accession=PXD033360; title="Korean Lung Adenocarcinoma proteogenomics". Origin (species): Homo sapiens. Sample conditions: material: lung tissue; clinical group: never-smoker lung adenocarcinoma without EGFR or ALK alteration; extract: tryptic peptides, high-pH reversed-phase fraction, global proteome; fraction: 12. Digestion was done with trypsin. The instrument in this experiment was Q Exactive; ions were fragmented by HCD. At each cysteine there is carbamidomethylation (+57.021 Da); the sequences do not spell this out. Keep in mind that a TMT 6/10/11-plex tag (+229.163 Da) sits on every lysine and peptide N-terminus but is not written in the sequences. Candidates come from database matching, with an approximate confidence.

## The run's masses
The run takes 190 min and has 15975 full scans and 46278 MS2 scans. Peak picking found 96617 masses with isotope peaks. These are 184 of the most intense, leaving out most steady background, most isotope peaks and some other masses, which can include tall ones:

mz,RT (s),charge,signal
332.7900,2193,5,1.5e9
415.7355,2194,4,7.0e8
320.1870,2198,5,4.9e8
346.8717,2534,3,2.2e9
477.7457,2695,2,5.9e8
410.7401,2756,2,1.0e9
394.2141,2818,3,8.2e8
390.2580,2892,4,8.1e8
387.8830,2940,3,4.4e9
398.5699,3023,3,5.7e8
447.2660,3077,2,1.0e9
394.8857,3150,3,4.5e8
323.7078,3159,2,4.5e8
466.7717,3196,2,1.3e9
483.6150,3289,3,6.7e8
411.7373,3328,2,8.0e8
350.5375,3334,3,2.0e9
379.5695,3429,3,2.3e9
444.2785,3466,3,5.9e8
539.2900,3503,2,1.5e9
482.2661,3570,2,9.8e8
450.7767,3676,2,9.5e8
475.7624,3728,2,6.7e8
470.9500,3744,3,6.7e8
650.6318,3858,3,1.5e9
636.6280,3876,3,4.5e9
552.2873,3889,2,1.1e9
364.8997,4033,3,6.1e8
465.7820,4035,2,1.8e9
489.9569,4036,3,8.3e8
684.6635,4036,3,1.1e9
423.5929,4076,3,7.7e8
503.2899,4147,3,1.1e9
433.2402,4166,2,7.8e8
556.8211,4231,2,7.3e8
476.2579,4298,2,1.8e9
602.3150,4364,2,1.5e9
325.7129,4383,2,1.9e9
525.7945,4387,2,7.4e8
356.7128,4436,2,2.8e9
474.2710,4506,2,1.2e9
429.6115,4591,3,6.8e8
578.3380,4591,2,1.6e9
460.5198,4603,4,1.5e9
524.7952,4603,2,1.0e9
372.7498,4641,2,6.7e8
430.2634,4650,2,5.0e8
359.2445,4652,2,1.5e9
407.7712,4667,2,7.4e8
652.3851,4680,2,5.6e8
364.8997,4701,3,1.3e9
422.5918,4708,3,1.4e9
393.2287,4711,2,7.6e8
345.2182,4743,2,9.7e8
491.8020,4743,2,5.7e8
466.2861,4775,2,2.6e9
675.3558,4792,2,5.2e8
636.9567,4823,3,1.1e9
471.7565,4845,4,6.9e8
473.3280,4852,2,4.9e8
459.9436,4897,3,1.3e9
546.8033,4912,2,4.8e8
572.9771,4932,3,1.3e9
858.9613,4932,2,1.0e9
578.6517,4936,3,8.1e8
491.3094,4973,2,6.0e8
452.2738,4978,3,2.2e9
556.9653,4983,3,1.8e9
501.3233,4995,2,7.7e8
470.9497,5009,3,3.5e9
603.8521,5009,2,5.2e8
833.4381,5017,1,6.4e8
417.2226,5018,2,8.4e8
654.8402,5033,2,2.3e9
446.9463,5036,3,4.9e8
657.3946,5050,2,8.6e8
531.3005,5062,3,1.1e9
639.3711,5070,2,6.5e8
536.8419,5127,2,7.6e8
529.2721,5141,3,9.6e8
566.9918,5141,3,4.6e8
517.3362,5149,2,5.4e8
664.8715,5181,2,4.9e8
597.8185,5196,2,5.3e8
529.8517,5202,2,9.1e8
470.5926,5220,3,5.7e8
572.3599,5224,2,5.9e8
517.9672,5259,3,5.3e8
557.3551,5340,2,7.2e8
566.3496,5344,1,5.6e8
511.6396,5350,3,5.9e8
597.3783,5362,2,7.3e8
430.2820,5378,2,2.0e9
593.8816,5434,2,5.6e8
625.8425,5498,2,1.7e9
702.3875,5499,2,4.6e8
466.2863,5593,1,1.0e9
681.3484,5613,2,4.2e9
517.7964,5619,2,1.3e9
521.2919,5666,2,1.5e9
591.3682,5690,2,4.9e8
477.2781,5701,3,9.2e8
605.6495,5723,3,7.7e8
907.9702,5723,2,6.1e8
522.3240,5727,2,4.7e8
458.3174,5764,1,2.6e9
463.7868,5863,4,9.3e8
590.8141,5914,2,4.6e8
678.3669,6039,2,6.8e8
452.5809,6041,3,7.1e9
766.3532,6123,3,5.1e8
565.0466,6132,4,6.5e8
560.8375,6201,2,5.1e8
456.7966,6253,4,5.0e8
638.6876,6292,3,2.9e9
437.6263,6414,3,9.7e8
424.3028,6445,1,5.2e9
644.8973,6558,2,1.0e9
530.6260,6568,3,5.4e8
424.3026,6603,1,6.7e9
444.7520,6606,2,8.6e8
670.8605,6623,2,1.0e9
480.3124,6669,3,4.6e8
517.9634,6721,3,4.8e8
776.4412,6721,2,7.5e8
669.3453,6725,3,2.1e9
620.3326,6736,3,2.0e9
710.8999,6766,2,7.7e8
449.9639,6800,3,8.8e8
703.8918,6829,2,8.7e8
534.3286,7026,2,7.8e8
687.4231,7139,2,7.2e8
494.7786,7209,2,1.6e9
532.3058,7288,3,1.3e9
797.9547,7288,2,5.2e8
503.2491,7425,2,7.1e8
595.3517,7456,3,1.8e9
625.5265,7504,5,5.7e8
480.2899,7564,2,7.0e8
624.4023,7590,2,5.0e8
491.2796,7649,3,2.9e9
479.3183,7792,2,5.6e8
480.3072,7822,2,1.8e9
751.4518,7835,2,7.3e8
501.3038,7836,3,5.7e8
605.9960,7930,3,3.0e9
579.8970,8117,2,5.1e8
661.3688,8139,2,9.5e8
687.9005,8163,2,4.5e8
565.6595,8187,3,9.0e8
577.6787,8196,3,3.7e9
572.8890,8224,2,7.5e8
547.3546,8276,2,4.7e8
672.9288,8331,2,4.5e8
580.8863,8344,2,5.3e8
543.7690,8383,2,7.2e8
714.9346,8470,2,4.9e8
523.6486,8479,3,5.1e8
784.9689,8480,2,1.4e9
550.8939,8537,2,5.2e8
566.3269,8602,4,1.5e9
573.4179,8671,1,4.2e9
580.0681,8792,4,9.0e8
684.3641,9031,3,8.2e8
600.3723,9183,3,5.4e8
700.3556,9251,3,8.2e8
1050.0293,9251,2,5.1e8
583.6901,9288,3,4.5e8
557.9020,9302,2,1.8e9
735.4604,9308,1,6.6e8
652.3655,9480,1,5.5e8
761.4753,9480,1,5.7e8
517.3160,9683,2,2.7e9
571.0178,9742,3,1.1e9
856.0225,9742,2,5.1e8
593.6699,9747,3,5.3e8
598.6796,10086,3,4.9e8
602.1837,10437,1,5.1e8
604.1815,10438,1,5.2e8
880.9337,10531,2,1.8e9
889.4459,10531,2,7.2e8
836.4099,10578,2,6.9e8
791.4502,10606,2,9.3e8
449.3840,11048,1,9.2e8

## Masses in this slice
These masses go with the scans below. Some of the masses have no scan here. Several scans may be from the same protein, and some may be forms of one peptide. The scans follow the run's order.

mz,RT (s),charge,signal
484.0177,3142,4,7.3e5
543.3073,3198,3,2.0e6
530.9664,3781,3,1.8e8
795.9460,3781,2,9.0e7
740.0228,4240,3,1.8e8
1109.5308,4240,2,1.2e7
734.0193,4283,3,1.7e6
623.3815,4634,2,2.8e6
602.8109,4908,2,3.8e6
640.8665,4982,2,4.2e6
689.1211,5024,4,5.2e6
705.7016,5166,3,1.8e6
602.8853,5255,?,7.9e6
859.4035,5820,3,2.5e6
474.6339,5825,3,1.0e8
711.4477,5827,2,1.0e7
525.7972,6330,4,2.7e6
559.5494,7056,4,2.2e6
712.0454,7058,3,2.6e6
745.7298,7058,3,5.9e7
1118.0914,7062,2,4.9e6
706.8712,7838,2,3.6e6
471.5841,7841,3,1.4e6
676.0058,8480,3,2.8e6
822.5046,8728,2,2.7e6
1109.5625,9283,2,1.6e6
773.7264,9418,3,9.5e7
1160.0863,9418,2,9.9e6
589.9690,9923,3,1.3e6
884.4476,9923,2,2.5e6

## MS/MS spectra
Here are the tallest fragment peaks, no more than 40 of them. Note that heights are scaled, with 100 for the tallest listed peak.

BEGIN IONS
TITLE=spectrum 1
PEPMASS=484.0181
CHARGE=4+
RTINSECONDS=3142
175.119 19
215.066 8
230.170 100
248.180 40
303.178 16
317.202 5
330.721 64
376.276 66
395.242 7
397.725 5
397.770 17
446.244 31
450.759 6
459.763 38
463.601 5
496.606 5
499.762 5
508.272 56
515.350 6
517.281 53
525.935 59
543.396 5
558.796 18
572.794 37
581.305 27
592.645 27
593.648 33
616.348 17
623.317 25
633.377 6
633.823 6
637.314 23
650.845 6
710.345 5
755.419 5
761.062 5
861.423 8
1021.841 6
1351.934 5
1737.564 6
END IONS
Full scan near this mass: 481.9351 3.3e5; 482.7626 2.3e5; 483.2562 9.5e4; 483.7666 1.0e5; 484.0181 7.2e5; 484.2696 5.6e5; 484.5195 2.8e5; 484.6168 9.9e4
Ion assignments: y1 +K at 376.276; y3^2+ +QR at 330.721; y4^2+ +Q[Deamidated] at 395.242; y5^2+ +E at 459.763; y7^2+ +QD at 581.305; y10^3+ +AVR at 496.606; b1 +S at 317.202; b2 +E at 446.244; b3 +A at 517.281; b4 +V at 616.348; b6^2+ +RQ at 450.759; b7^2+ +D at 508.272; b8^2+ +E at 572.794; b9^2+ +Q[Deamidated] at 637.314; y2-NH3 at 515.350; y8-NH3^2+ at 650.845; b5-NH3 at 755.419; b7-NH3^2+ at 499.762; tag ion at 230.170
Proposed sequence: SEAVRQDEQ[Deamidated]QRK
Est. probability: 98%
Source protein: Ribosome-binding protein 1 (RRBP1, Q9P2E9)

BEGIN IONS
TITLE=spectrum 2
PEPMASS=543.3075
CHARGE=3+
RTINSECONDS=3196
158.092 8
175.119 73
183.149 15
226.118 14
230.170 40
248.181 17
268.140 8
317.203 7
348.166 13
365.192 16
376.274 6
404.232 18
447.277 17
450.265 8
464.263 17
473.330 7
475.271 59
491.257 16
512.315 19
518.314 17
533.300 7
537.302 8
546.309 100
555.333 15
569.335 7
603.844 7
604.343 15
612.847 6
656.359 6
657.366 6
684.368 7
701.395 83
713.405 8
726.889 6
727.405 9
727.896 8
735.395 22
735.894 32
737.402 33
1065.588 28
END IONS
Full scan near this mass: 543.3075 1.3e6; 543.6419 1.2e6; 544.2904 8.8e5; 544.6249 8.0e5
Ion assignments: y1 +R at 175.119; y4 +STQ at 491.257; y5 +I at 604.343; y6 +P at 701.395; y12^2+ at 656.359; b1 +S at 317.203; b2 +S at 404.232; b3 +A at 475.271; b4 +A at 546.309; b7^2+ +PQR at 464.263; b9^2+ +PI at 569.335; b10^2+ +S at 612.847; b12^2+ +TQ at 727.405; y1-NH3 at 158.092; y6-NH3 at 684.368; y9-NH3 at 1065.588; y9-NH3^2+ at 533.300; b10-H2O^2+ at 603.844; a3 at 447.277; a4 at 518.314; precursor-H2O^3+ at 537.302; internal-PQ at 226.118; tag ion at 230.170
Proposed sequence: SSAAPQRPISTQR
Est. probability: 99%
Source protein: Microtubule-associated protein RP/EB family member 1 (MAPRE1, Q15691)

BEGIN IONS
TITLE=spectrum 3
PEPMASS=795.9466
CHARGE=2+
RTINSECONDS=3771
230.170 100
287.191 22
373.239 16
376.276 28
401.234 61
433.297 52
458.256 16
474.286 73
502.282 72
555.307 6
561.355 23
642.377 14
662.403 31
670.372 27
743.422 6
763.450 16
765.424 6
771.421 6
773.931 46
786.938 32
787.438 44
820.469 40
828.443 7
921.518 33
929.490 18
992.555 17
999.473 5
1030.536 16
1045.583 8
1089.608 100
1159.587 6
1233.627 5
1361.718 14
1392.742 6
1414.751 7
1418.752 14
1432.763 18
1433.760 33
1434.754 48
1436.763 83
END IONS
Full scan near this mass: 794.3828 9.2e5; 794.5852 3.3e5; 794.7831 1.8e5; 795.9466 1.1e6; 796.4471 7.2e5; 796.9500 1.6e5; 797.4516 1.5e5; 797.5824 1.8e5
Ion assignments: y1 +K at 376.276; y2 +G at 433.297; y3 +Q at 561.355; y4 +T at 662.403; y5 +T at 763.450; y6 +G at 820.469; y7 +T at 921.518; y8 +A at 992.555; y9 +P at 1089.608; b1 +G at 287.191; b2 +N at 401.234; b3 +T at 502.282; b5 +PA at 670.372; b6 +T at 771.421; b7 +G at 828.443; b8 +T at 929.490; b9 +T at 1030.536; a2 at 373.239; a3 at 474.286; a5 at 642.377; a6 at 743.422; precursor-H2O^2+ at 786.938; precursor-NH3^2+ at 787.438; tag ion at 230.170
Proposed sequence: GNTPATGTTQGK
Est. probability: 99%
Source protein: Ribosome-binding protein 1 (RRBP1, Q9P2E9)

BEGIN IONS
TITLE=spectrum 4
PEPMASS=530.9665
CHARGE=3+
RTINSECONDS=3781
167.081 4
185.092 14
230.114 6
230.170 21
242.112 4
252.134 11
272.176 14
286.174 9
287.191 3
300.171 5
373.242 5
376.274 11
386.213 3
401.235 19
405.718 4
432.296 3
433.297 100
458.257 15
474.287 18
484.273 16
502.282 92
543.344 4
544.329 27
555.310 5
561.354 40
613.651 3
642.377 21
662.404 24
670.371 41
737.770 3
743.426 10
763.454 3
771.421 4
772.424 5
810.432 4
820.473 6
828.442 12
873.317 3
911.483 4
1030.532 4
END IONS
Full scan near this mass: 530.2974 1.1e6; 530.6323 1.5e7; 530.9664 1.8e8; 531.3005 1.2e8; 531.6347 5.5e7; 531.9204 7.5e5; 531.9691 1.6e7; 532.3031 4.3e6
The same neutral mass as scan 3, at another charge and at about the same time. Shared peaks include scan 3's b7, b9, y1, y2, y3, y4, y5 and y6.
Ion assignments: y1 +K at 376.274; y2 +G at 433.297; y3 +Q at 561.354; y4 +T at 662.404; y5 +T at 763.454; y6 +G at 820.473; b1 +G at 287.191; b2 +N at 401.235; b3 +T at 502.282; b5 +PA at 670.371; b6 +T at 771.421; b7 +G at 828.442; b9 +TT at 1030.532; y3-H2O at 543.344; y3-NH3 at 544.329; b3-H2O at 484.273; b7-H2O at 810.432; b8-H2O at 911.483; a2 at 373.242; a3 at 474.287; a5 at 642.377; a6 at 743.426; internal-TQ at 230.114; tag ion at 230.170
Proposed sequence: GNTPATGTTQGK
Est. probability: 99%
Source protein: Ribosome-binding protein 1 (RRBP1, Q9P2E9)

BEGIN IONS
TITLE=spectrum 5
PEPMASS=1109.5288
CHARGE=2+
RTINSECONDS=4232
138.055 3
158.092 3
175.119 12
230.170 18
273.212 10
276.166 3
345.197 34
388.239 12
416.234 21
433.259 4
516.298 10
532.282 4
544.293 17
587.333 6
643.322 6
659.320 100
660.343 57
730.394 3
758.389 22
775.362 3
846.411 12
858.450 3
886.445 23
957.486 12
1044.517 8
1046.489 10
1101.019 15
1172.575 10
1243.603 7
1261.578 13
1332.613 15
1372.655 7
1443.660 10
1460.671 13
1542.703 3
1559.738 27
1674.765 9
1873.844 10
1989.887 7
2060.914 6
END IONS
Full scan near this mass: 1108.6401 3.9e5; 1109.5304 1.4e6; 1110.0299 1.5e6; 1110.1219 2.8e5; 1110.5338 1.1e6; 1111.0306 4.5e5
Ion assignments: y1 +R at 175.119; y2 +T at 276.166; y4 +QQ at 532.282; y5 +Q at 660.343; y6 +D at 775.362; y7 +A at 846.411; y9 +AE at 1046.489; y11 +SQ at 1261.578; y12 +A at 1332.613; y13 +Q at 1460.671; y14 +V at 1559.738; y15 +D at 1674.765; b1 +D at 345.197; b2 +A at 416.234; b3 +Q at 544.293; b4 +D at 659.320; b5 +V at 758.389; b6 +Q at 886.445; b7 +A at 957.486; b8 +S at 1044.517; b9 +Q at 1172.575; b10 +A at 1243.603; b11 +E at 1372.655; y1-NH3 at 158.092; y5-NH3 at 643.322; y14-NH3 at 1542.703; a2 at 388.239; a3 at 516.298; a5 at 730.394; a6 at 858.450; precursor-NH3^2+ at 1101.019; tag ion at 230.170
Proposed sequence: DAQDVQASQAEADQQQTR
Est. probability: 99%
Source protein: Ribosome-binding protein 1 (RRBP1, Q9P2E9)

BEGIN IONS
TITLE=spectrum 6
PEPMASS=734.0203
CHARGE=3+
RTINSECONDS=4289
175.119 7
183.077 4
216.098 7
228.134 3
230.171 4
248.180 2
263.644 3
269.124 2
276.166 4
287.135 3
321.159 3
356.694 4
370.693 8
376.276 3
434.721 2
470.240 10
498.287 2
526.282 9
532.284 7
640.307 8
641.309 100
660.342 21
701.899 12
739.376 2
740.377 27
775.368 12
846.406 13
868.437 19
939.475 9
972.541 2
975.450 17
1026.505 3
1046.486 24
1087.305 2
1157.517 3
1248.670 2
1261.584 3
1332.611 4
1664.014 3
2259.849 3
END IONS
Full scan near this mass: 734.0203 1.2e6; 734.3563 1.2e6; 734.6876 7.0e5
Compared with scan 5, this peptide measures about 18.00 Da lighter. The peaks in common include that scan's y2, y4, y5, y6, y7, y9, y11 and y12. Moved by the same mass: that scan's b3 to 526.282, b4 to 641.309, b5 to 740.377, b6 to 868.437, b7 to 939.475.
Ion assignments: y1 +R at 175.119; y2 +T at 276.166; y4 +QQ at 532.284; y5 +Q at 660.342; y6 +D at 775.368; y7 +A at 846.406; y8 +E at 975.450; y9 +A at 1046.486; y11 +SQ at 1261.584; y12 +A at 1332.611; b3 +D[Dehydrated]AQ at 526.282; b4 +D at 641.309; b5 +V at 740.377; b6 +Q at 868.437; b7 +A at 939.475; b8 +S at 1026.505; y10-NH3 at 1157.517; a3 at 498.287; internal-SQ at 216.098; internal-VQ at 228.134; internal-QAS-H2O at 269.124; internal-QAS at 287.135; tag ion at 230.171
Proposed sequence: D[Dehydrated]AQDVQASQAEADQQQTR
Est. probability: 85%
Also possible: none of these 15%
Source protein: Ribosome-binding protein 1 (RRBP1, Q9P2E9)

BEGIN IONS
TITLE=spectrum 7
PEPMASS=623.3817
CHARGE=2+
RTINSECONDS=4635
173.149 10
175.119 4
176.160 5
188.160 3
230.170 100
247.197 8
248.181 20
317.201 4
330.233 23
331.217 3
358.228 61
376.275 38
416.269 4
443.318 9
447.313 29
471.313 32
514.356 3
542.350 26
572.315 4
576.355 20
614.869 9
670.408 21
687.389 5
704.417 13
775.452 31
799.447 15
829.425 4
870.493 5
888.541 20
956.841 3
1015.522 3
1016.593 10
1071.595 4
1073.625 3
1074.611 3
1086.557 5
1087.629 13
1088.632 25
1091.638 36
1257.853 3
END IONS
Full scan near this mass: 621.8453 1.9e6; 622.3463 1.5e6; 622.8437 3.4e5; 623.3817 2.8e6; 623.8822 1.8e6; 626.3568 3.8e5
Ion assignments: y1 +K at 376.275; y2 +A at 447.313; y3 +E at 576.355; y4 +Q at 704.417; y5 +A at 775.452; y6 +L at 888.541; b1 +Q at 358.228; b2 +L at 471.313; b3 +A at 542.350; b4 +Q at 670.408; b5 +E at 799.447; b6 +A at 870.493; y4-NH3 at 687.389; a1 at 330.233; a2 at 443.318; a3 at 514.356; precursor-NH3^2+ at 614.869; tag ion at 230.170
Proposed sequence: QLAQEAK
Est. probability: 99%
Source protein: Formin-like protein 3 (FMNL3, Q8IVF7)

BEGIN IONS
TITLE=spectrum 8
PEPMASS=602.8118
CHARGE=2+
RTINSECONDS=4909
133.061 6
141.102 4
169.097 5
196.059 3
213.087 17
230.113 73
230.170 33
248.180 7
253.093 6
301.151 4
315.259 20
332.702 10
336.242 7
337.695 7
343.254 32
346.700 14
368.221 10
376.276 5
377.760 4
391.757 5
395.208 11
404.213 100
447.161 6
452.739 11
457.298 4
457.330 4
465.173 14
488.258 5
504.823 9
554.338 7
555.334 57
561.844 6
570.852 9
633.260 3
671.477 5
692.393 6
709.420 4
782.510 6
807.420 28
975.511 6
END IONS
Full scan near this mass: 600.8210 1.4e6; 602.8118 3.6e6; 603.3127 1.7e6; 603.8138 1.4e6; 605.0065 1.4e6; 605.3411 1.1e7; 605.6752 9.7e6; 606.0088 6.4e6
Ion assignments: y1 +N at 133.061; y2 +P at 230.113; y3 +A at 301.151; b1 +I at 343.254; b3 +PD at 555.334; b4 +H at 692.393; b4^2+ at 346.700; b5 +D at 807.420; b5^2+ at 404.213; b6^2+ +P at 452.739; b7 +A at 975.511; b7^2+ at 488.258; y2-NH3 at 213.087; y6-NH3 at 633.260; b4-H2O^2+ at 337.695; b5-H2O^2+ at 395.208; a1 at 315.259; internal-PA-CO at 141.102; internal-PA at 169.097; internal-DH at 253.093; internal-PDHD at 465.173; tag ion at 230.170
Proposed sequence: IPDHDPAPN
Est. probability: 99%
Source protein: Ribosome-binding protein 1 (RRBP1, Q9P2E9)

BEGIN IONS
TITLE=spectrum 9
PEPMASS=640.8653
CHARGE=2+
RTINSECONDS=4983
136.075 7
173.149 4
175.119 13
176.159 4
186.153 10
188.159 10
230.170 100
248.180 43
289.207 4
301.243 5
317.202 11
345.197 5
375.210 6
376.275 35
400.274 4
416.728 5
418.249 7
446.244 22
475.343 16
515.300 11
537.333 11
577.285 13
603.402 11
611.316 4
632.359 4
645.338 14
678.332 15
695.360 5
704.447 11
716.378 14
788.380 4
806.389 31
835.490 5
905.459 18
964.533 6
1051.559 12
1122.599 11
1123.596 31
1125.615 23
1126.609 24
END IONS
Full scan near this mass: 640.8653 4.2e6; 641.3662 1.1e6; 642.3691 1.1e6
Ion assignments: y1 +K at 376.275; y2 +V at 475.343; y3 +Q at 603.402; y4 +T at 704.447; y5 +M at 835.490; y5^2+ at 418.249; y6 +E at 964.533; b1 +S at 317.202; b2 +E at 446.244; b3 +M at 577.285; b4 +T at 678.332; b5 +Q at 806.389; b6 +V at 905.459; b5-H2O at 788.380; a1 at 289.207; precursor-NH3^2+ at 632.359; tag ion at 230.170
Proposed sequence: SEMTQVK
Est. probability: 99%
Source protein: Sulfite oxidase, mitochondrial (SUOX, P51687)

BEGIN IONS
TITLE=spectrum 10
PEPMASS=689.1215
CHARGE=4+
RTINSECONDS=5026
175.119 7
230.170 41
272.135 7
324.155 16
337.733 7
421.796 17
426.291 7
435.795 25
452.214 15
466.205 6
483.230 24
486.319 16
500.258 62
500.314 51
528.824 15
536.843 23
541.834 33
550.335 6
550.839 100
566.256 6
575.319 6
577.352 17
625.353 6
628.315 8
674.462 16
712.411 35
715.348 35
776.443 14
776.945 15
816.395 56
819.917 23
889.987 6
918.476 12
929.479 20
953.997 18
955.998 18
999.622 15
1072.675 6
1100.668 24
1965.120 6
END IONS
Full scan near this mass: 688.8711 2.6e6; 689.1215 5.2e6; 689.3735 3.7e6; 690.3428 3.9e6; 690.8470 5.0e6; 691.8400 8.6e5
Ion assignments: y1 +R at 175.119; y4 +PNN at 500.258; y5 +Q at 628.315; y6 +S at 715.348; y7 +T at 816.395; y8 +L at 929.479; b2 +SK at 674.462; b2^2+ at 337.733; b4^2+ +PV at 435.795; b5 +E at 999.622; b5^2+ at 500.314; b6 +T at 1100.668; b6^2+ at 550.839; b9^2+ +PPE at 712.411; b10^2+ +Q at 776.443; y2-NH3 at 272.135; y4-NH3 at 483.230; b6-H2O^2+ at 541.834; a6 at 1072.675; internal-PPE at 324.155; internal-PPEQ at 452.214; internal-PPEQN at 566.256; tag ion at 230.170; b10^2+ iso1 at 776.945
Proposed sequence: SKPVETPPEQNGTLTSQPNNR as its M+1 isotope
Est. probability: 95%
Source protein: Synaptosomal-associated protein 29 (SNAP29, O95721)

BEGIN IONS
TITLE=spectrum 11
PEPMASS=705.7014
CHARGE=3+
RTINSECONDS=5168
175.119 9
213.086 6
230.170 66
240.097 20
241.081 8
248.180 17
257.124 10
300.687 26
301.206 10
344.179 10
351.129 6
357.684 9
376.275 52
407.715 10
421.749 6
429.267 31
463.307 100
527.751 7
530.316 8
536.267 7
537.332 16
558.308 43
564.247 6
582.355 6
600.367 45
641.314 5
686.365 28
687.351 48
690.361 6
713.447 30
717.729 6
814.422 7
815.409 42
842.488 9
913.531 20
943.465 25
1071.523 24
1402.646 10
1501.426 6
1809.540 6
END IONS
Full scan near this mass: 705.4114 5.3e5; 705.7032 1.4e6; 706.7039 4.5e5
Ion assignments: y1 +K at 376.275; y2 +S at 463.307; y3 +H at 600.367; y3^2+ at 300.687; y4 +L at 713.447; y5 +E at 842.488; y5^2+ at 421.749; y6 +A at 913.531; b1 +A at 301.206; b2 +Q at 429.267; b3 +E at 558.308; b4 +Q[Deamidated] at 687.351; b5 +Q at 815.409; b6 +Q at 943.465; b7 +Q at 1071.523; b10 +MAE at 1402.646; y3-H2O at 582.355; a3 at 530.316; internal-QQ at 257.124; tag ion at 230.170
Proposed sequence: AQEQ[Deamidated]QQQMAELHSK
Est. probability: 60%
Also possible: AQEQQQ[Deamidated]QMAELHSK 25%; AQEQQ[Deamidated]QQMAELHSK 10%
Same sequence; the site is what is uncertain.
Source protein: Ribosome-binding protein 1 (RRBP1, Q9P2E9)

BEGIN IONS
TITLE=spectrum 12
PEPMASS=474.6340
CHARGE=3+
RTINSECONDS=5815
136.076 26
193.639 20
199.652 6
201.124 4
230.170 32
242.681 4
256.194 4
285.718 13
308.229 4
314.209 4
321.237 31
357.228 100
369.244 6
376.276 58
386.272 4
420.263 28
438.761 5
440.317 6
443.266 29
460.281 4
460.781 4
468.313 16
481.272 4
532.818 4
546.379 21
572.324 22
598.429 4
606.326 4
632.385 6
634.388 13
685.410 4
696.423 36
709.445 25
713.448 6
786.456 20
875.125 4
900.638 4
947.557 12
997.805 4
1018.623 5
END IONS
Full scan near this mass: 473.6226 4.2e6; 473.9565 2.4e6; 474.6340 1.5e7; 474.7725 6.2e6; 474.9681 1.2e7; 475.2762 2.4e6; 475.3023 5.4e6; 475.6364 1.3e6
Ion assignments: y1 +K at 376.276; y3 +AV at 546.379; y4 +Y at 709.445; b1 +R at 386.272; b1^2+ at 193.639; b3 +VI at 598.429; b4 +D at 713.448; b4^2+ at 357.228; b5^2+ +Y at 438.761; b6 +A at 947.557; y6-H2O^2+ at 460.281; y7-H2O at 1018.623; b2-NH3 at 468.313; b4-NH3 at 696.423; Y immonium at 136.076; tag ion at 230.170; y6-H2O^2+ iso1 at 460.781
Proposed sequence: RVIDYAVK
Est. probability: 99%
Source protein: Electron transfer flavoprotein subunit beta (ETFB, P38117)

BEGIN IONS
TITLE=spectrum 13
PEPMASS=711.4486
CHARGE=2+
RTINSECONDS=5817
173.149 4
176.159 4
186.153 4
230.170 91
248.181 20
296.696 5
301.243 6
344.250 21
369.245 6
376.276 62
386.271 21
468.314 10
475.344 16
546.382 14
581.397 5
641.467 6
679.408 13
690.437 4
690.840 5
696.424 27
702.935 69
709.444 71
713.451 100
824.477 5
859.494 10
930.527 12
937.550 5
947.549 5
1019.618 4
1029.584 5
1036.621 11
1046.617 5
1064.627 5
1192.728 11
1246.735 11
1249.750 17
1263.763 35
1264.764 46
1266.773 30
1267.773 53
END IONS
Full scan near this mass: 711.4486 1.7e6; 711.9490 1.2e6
Same neutral mass as scan 12, at another charge and at about the same time. Shared peaks include that scan's b1, b4, b6, y1, y3 and y4.
Ion assignments: y1 +K at 376.276; y2 +V at 475.344; y3 +A at 546.382; y4 +Y at 709.444; y5 +D at 824.477; y6 +I at 937.550; y7 +V at 1036.621; b1 +R at 386.271; b4 +VID at 713.451; b6 +YA at 947.549; b7 +V at 1046.617; b2-NH3 at 468.314; b3-NH3 at 581.397; b4-NH3 at 696.424; b5-NH3 at 859.494; b6-NH3 at 930.527; b7-NH3 at 1029.584; precursor-NH3^2+ at 702.935; tag ion at 230.170
Proposed sequence: RVIDYAVK
Est. probability: 99%
Source protein: Electron transfer flavoprotein subunit beta (ETFB, P38117)

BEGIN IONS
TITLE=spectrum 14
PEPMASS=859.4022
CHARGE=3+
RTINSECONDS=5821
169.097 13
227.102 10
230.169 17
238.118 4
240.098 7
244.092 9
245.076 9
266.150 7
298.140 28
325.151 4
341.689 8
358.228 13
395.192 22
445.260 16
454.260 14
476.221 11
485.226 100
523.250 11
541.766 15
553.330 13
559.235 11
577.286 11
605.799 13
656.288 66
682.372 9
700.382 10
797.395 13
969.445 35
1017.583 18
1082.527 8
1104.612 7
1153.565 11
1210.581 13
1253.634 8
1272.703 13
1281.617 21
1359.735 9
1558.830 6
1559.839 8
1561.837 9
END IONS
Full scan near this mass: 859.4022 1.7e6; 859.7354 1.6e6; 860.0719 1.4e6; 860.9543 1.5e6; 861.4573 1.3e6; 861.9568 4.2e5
Ion assignments: y5 at 559.235; y6 +P at 656.288; b2 +SH at 454.260; b3 +V at 553.330; b4 +E at 682.372; b4^2+ at 341.689; b5 +D at 797.395; b7 +GD at 969.445; b7^2+ at 485.226; b8 +I at 1082.527; b8^2+ at 541.766; b9 +A at 1153.565; b9^2+ at 577.286; b10 +G at 1210.581; b10^2+ at 605.799; b11 +A at 1281.617; y2-H2O at 244.092; y2-NH3 at 245.076; b7-H2O^2+ at 476.221; a11 at 1253.634; internal-AP at 169.097; internal-PE at 227.102; internal-APP at 266.150; internal-PEA at 298.140; internal-PEAP at 395.192; internal-PPAEQ at 523.250; tag ion at 230.169
Proposed sequence: SHVEDGDIAGAPASSPEAPPAEQD
Est. probability: 90%
Source protein: Ribosome-binding protein 1 (RRBP1, Q9P2E9)

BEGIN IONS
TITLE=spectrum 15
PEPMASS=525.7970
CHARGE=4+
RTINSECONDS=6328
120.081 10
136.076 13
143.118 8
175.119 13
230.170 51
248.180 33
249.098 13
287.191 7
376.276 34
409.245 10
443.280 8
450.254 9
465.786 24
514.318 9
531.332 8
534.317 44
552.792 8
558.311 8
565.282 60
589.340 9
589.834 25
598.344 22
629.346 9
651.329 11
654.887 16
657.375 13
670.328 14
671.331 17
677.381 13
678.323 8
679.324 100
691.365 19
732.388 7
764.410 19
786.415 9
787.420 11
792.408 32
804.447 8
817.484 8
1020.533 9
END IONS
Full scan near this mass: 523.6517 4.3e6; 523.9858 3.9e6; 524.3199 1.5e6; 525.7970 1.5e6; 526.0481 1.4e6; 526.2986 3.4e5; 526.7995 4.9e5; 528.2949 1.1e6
Ion assignments: y1 +K at 376.276; y5 at 817.484; y5^2+ at 409.245; y6^2+ +L at 465.786; y7^2+ +H at 534.317; y8^2+ +Q at 598.344; y9^2+ +I at 654.887; b1 +G at 287.191; b2 +Y at 450.254; b3 +D at 565.282; b4 +N at 679.324; b5 +I at 792.408; y8-NH3^2+ at 589.834; a4 at 651.329; a5 at 764.410; Y immonium at 136.076; tag ion at 230.170
Proposed sequence: GYDNIIQHLNNGRK
Est. probability: 99%
Source protein: Proline-serine-threonine phosphatase-interacting protein 2 (PSTPIP2, Q9H939)

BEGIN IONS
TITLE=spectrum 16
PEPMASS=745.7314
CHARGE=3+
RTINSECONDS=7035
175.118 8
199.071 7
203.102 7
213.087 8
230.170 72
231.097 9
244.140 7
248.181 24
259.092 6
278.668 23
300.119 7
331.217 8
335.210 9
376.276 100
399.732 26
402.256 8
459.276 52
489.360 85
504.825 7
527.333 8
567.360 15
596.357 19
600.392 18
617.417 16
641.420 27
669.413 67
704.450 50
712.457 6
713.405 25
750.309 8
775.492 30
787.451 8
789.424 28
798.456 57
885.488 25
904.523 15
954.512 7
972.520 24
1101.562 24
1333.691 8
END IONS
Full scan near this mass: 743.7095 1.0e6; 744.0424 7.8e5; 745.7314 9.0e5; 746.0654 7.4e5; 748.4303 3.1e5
Ion assignments: y1 +K at 376.276; y2 +L at 489.360; y3 +Q at 617.417; y4 +S at 704.450; y5 +A at 775.492; y6 +E at 904.523; b1 +T at 331.217; b2 +A at 402.256; b3 +G at 459.276; b5 +PL at 669.413; b6 +E at 798.456; b7 +S at 885.488; b8 +S at 972.520; b9 +E at 1101.562; y3-NH3 at 600.392; b8-H2O at 954.512; a5 at 641.420; internal-ET-CO at 203.102; internal-ET-H2O at 213.087; internal-ET at 231.097; internal-EE at 259.092; tag ion at 230.170
Proposed sequence: TAGPLESSETEEASQLK
Est. probability: 99%
Source protein: Ribosome-binding protein 1 (RRBP1, Q9P2E9)

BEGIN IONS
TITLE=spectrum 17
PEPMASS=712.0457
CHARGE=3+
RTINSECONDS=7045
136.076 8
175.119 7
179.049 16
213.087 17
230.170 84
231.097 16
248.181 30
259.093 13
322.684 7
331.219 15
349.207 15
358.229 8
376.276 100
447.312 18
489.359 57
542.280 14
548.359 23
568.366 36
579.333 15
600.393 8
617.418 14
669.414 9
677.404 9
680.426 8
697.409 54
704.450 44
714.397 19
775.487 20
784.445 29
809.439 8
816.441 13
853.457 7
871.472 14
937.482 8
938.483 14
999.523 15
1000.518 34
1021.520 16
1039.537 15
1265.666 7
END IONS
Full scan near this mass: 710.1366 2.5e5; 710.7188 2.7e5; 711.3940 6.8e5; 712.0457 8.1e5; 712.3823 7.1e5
Relative to scan 16, the neutral mass is about 101.06 Da lighter. The two peak together, so the shorter may have broken off the longer in the ion source. The peaks in common include that scan's y1, y2, y3, y4 and y5. Shifted by that mass: that scan's b5 to 568.366 (b4 here), b6 to 697.409 (b5 here), b7 to 784.445 (b6 here), b8 to 871.472 (b7 here), b9 to 1000.518 (b8 here).
Ion assignments: y1 +K at 376.276; y2 +L at 489.359; y3 +Q at 617.418; y4 +S at 704.450; y5 +A at 775.487; b2 +AG at 358.229; b4 +PL at 568.366; b5 +E at 697.409; b6 +S at 784.445; b7 +S at 871.472; b8 +E at 1000.518; y3-NH3 at 600.393; b7-H2O at 853.457; a5 at 669.414; internal-ET-H2O at 213.087; internal-ET at 231.097; internal-EE at 259.093; tag ion at 230.170
Proposed sequence: AGPLESSETEEASQLK
Est. probability: 99%
Source protein: Ribosome-binding protein 1 (RRBP1, Q9P2E9)

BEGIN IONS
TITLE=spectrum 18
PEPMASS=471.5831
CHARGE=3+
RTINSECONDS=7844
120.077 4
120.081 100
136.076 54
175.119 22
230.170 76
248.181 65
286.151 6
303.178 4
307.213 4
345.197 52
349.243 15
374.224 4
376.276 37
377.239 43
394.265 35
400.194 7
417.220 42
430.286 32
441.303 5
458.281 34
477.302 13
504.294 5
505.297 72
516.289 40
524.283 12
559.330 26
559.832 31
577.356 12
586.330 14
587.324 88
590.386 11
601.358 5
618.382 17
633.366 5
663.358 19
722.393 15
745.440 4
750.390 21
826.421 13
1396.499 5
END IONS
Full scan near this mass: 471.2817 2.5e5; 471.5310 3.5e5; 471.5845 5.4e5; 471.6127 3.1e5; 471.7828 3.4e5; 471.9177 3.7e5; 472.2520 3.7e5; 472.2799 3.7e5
Ion assignments: y1 +R at 175.119; y2 +Q at 303.178; y3 +N at 417.220; y4 +V at 516.289; y5 +F at 663.358; y6 +Y at 826.421; b1 +D at 345.197; b2 +I at 458.281; b3 +E at 587.324; b4 +Y at 750.390; y2-NH3 at 286.151; y3-NH3 at 400.194; a2 at 430.286; a3 at 559.330; a4 at 722.393; F immonium at 120.081; Y immonium at 136.076; tag ion at 230.170
Proposed sequence: DIEYFVNQR
Est. probability: 99%
Source protein: Proline-serine-threonine phosphatase-interacting protein 2 (PSTPIP2, Q9H939)

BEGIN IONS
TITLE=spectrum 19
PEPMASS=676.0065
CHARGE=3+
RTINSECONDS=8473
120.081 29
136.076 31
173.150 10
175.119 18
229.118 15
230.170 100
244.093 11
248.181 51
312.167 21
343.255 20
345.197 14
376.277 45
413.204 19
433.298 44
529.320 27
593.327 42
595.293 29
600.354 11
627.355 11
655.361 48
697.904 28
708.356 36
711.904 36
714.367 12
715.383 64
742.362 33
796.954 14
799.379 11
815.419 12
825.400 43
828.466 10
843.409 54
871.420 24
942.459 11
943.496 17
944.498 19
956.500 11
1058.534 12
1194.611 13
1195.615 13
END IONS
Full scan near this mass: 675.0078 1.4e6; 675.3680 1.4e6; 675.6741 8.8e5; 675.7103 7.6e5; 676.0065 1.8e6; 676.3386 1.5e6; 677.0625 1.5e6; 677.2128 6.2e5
Ion assignments: y1 +K at 376.277; y2 +G at 433.298; y3 +C at 593.327; y4 +D at 708.356; y5 +Y at 871.420; y6 +A at 942.459; b1 +D at 345.197; b3 +YS at 595.293; b4 +F at 742.362; b5 +T at 843.409; b6 +I at 956.500; b5-H2O at 825.400; a4 at 714.367; a5 at 815.419; F immonium at 120.081; Y immonium at 136.076; tag ion at 230.170
Proposed sequence: DYSFTIQAYDCGK
Est. probability: 99%
Source protein: Calsyntenin-1 (CLSTN1, O94985)

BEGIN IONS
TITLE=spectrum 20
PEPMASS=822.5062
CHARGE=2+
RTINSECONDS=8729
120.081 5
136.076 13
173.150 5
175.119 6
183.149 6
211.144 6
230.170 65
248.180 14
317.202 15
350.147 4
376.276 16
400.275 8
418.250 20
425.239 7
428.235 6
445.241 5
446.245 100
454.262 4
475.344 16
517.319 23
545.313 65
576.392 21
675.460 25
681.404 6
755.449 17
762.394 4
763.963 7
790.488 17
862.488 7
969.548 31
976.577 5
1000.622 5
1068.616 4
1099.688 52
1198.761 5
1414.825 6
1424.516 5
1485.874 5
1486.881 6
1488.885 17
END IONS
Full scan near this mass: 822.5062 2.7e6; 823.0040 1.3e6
Ion assignments: y2 +KV at 475.344; y3 +T at 576.392; y4 +V at 675.460; y5 +D at 790.488; y8 +PLV at 1099.688; y9 +V at 1198.761; b1 +S at 317.202; b2 +E at 446.245; b3 +V at 545.313; b5 +PL at 755.449; b7 +VD at 969.548; b8 +V at 1068.616; b10^2+ +TK at 763.963; b2-H2O at 428.235; a2 at 418.250; a3 at 517.319; internal-PL-CO at 183.149; internal-PL at 211.144; internal-PLVD at 425.239; tag ion at 230.170
Proposed sequence: SEVPLVDVTKV
Est. probability: 99%
Source protein: Unconventional myosin-Ib (MYO1B, O43795)

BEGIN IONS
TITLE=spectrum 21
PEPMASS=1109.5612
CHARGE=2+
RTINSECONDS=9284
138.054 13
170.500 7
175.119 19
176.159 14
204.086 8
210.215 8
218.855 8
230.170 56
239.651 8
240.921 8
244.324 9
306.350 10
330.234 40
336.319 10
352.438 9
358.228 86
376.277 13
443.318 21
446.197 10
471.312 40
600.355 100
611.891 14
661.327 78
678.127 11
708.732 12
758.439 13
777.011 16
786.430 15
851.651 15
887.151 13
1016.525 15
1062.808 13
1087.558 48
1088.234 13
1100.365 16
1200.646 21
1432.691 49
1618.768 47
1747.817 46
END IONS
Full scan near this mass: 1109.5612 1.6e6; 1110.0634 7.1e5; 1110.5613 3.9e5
Ion assignments: y1 +R at 175.119; y5 at 661.327; y12 at 1432.691; y13 +W at 1618.768; y14 +E at 1747.817; b1 +Q at 358.228; b2 +L at 471.312; b3 +E at 600.355; b4 +W at 786.430; b6 +TE at 1016.525; b7 +A at 1087.558; b8 +I at 1200.646; a1 at 330.234; a2 at 443.318; a4 at 758.439; tag ion at 230.170
Proposed sequence: QLEWTEAILEDEQTQR
Est. probability: 99%
Source protein: Ribosome-binding protein 1 (RRBP1, Q9P2E9)

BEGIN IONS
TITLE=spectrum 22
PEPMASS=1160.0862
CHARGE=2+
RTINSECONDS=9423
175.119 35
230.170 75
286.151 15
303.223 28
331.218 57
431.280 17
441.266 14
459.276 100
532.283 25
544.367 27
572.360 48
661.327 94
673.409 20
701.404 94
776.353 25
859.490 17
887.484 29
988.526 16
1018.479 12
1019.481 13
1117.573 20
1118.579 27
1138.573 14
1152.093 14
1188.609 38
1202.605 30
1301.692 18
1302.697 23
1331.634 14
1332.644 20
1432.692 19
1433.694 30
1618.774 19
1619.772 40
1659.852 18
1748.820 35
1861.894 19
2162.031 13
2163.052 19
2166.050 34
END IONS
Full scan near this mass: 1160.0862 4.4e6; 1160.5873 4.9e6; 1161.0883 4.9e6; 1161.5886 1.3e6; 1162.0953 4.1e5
Against scan 21, the neutral mass is about 101.05 Da heavier. Recurring here: that scan's y1, y5, y12 and y13. Moved by the same mass: scan 21's b1 to 459.276 (b2 here), b2 to 572.360 (b3 here), b3 to 701.404 (b4 here), b4 to 887.484 (b5 here), b6 to 1117.573 (b7 here).
Ion assignments: y1 +R at 175.119; y4 +QTQ at 532.283; y5 +E at 661.327; y6 +D at 776.353; y8 +LE at 1018.479; y10 +AI at 1202.605; y11 +E at 1331.634; y12 +T at 1432.692; y13 +W at 1618.774; b1 +T at 331.218; b2 +Q at 459.276; b3 +L at 572.360; b4 +E at 701.404; b5 +W at 887.484; b6 +T at 988.526; b7 +E at 1117.573; b8 +A at 1188.609; b9 +I at 1301.692; y2-NH3 at 286.151; b2-H2O at 441.266; a1 at 303.223; a2 at 431.280; a3 at 544.367; a4 at 673.409; a5 at 859.490; tag ion at 230.170; y8 iso1 at 1019.481; b7 iso1 at 1118.579; b9 iso1 at 1302.697; y11 iso1 at 1332.644; y12 iso1 at 1433.694
Proposed sequence: TQLEWTEAILEDEQTQR
Est. probability: 99%
Source protein: Ribosome-binding protein 1 (RRBP1, Q9P2E9)

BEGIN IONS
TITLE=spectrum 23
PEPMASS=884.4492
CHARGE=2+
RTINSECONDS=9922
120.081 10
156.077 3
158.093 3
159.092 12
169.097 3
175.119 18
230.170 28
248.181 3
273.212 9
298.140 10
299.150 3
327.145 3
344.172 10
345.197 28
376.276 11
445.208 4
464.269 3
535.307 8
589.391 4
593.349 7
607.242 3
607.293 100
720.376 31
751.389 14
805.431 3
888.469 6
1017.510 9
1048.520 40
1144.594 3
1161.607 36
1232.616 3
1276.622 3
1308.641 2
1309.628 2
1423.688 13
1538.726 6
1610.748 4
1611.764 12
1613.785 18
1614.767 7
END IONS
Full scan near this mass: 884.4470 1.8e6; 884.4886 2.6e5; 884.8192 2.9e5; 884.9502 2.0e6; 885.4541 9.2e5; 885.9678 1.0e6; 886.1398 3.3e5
Ion assignments: y1 +R at 175.119; y6 at 751.389; y9 +PAE at 1048.520; y10 +I at 1161.607; y11 +D at 1276.622; y12 +F at 1423.688; b1 +D at 345.197; b3 +FD at 607.293; b4 +I at 720.376; b6 +PA at 888.469; b7 +E at 1017.510; b10 +FSG at 1308.641; y1-NH3 at 158.093; y2-NH3 at 344.172; a2 at 464.269; internal-PA at 169.097; internal-PAE at 298.140; internal-PAEF at 445.208; F immonium at 120.081; W immonium at 159.092; tag ion at 230.170
Proposed sequence: DFDIPAEFSGVWR
Est. probability: 99%
Source protein: Chloride intracellular channel protein 2 (CLIC2, O15247)

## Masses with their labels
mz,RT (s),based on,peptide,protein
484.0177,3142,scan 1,SEAVRQDEQ[Deamidated]QRK,RRBP1
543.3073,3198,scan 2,SSAAPQRPISTQR,MAPRE1
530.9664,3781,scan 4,GNTPATGTTQGK,RRBP1
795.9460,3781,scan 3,GNTPATGTTQGK,RRBP1
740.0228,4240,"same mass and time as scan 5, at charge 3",DAQDVQASQAEADQQQTR,RRBP1
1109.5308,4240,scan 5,DAQDVQASQAEADQQQTR,RRBP1
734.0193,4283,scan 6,D[Dehydrated]AQDVQASQAEADQQQTR,RRBP1
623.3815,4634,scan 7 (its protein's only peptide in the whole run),QLAQEAK,FMNL3 (rests on one peptide)
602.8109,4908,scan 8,IPDHDPAPN,RRBP1
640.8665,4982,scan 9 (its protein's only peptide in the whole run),SEMTQVK,SUOX (rests on one peptide)
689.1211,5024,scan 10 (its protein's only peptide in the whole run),SKPVETPPEQNGTLTSQPNNR as its M+1 isotope,SNAP29 (rests on one peptide)
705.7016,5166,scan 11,AQEQ[Deamidated]QQQMAELHSK (site uncertain),RRBP1
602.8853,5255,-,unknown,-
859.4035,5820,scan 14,SHVEDGDIAGAPASSPEAPPAEQD,RRBP1
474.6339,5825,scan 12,RVIDYAVK,ETFB
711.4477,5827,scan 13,RVIDYAVK,ETFB
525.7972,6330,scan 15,GYDNIIQHLNNGRK,PSTPIP2
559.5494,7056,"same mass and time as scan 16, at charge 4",TAGPLESSETEEASQLK,RRBP1
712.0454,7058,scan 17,AGPLESSETEEASQLK,RRBP1
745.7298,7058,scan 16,TAGPLESSETEEASQLK,RRBP1
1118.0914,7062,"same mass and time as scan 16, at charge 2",TAGPLESSETEEASQLK,RRBP1
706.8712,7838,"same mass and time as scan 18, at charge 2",DIEYFVNQR,PSTPIP2
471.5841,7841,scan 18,DIEYFVNQR,PSTPIP2
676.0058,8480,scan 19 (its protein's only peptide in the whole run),DYSFTIQAYDCGK,CLSTN1 (rests on one peptide)
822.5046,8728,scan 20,SEVPLVDVTKV,MYO1B
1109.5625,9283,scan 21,QLEWTEAILEDEQTQR,RRBP1
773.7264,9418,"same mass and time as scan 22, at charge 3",TQLEWTEAILEDEQTQR,RRBP1
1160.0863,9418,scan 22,TQLEWTEAILEDEQTQR,RRBP1
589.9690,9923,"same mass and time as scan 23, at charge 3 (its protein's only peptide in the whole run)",DFDIPAEFSGVWR,CLIC2 (rests on one peptide)
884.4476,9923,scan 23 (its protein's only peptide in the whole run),DFDIPAEFSGVWR,CLIC2 (rests on one peptide)

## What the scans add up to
- Scans 1, 3, 4, 5, 6, 8, 11, 14, 16, 17, 21 and 22: 10 peptides of Ribosome-binding protein 1 (RRBP1, Q9P2E9). These scans cover residues 83-91, 189-200, 842-853, 908-921, 971-988, 1263-1286, 1292-1308 and 1334-1350 of its 1410 residues.
- Scans 15 and 18: 2 peptides of Proline-serine-threonine phosphatase-interacting protein 2 (PSTPIP2, Q9H939). These scans cover residues 20-33 and 264-272 of its 334 residues.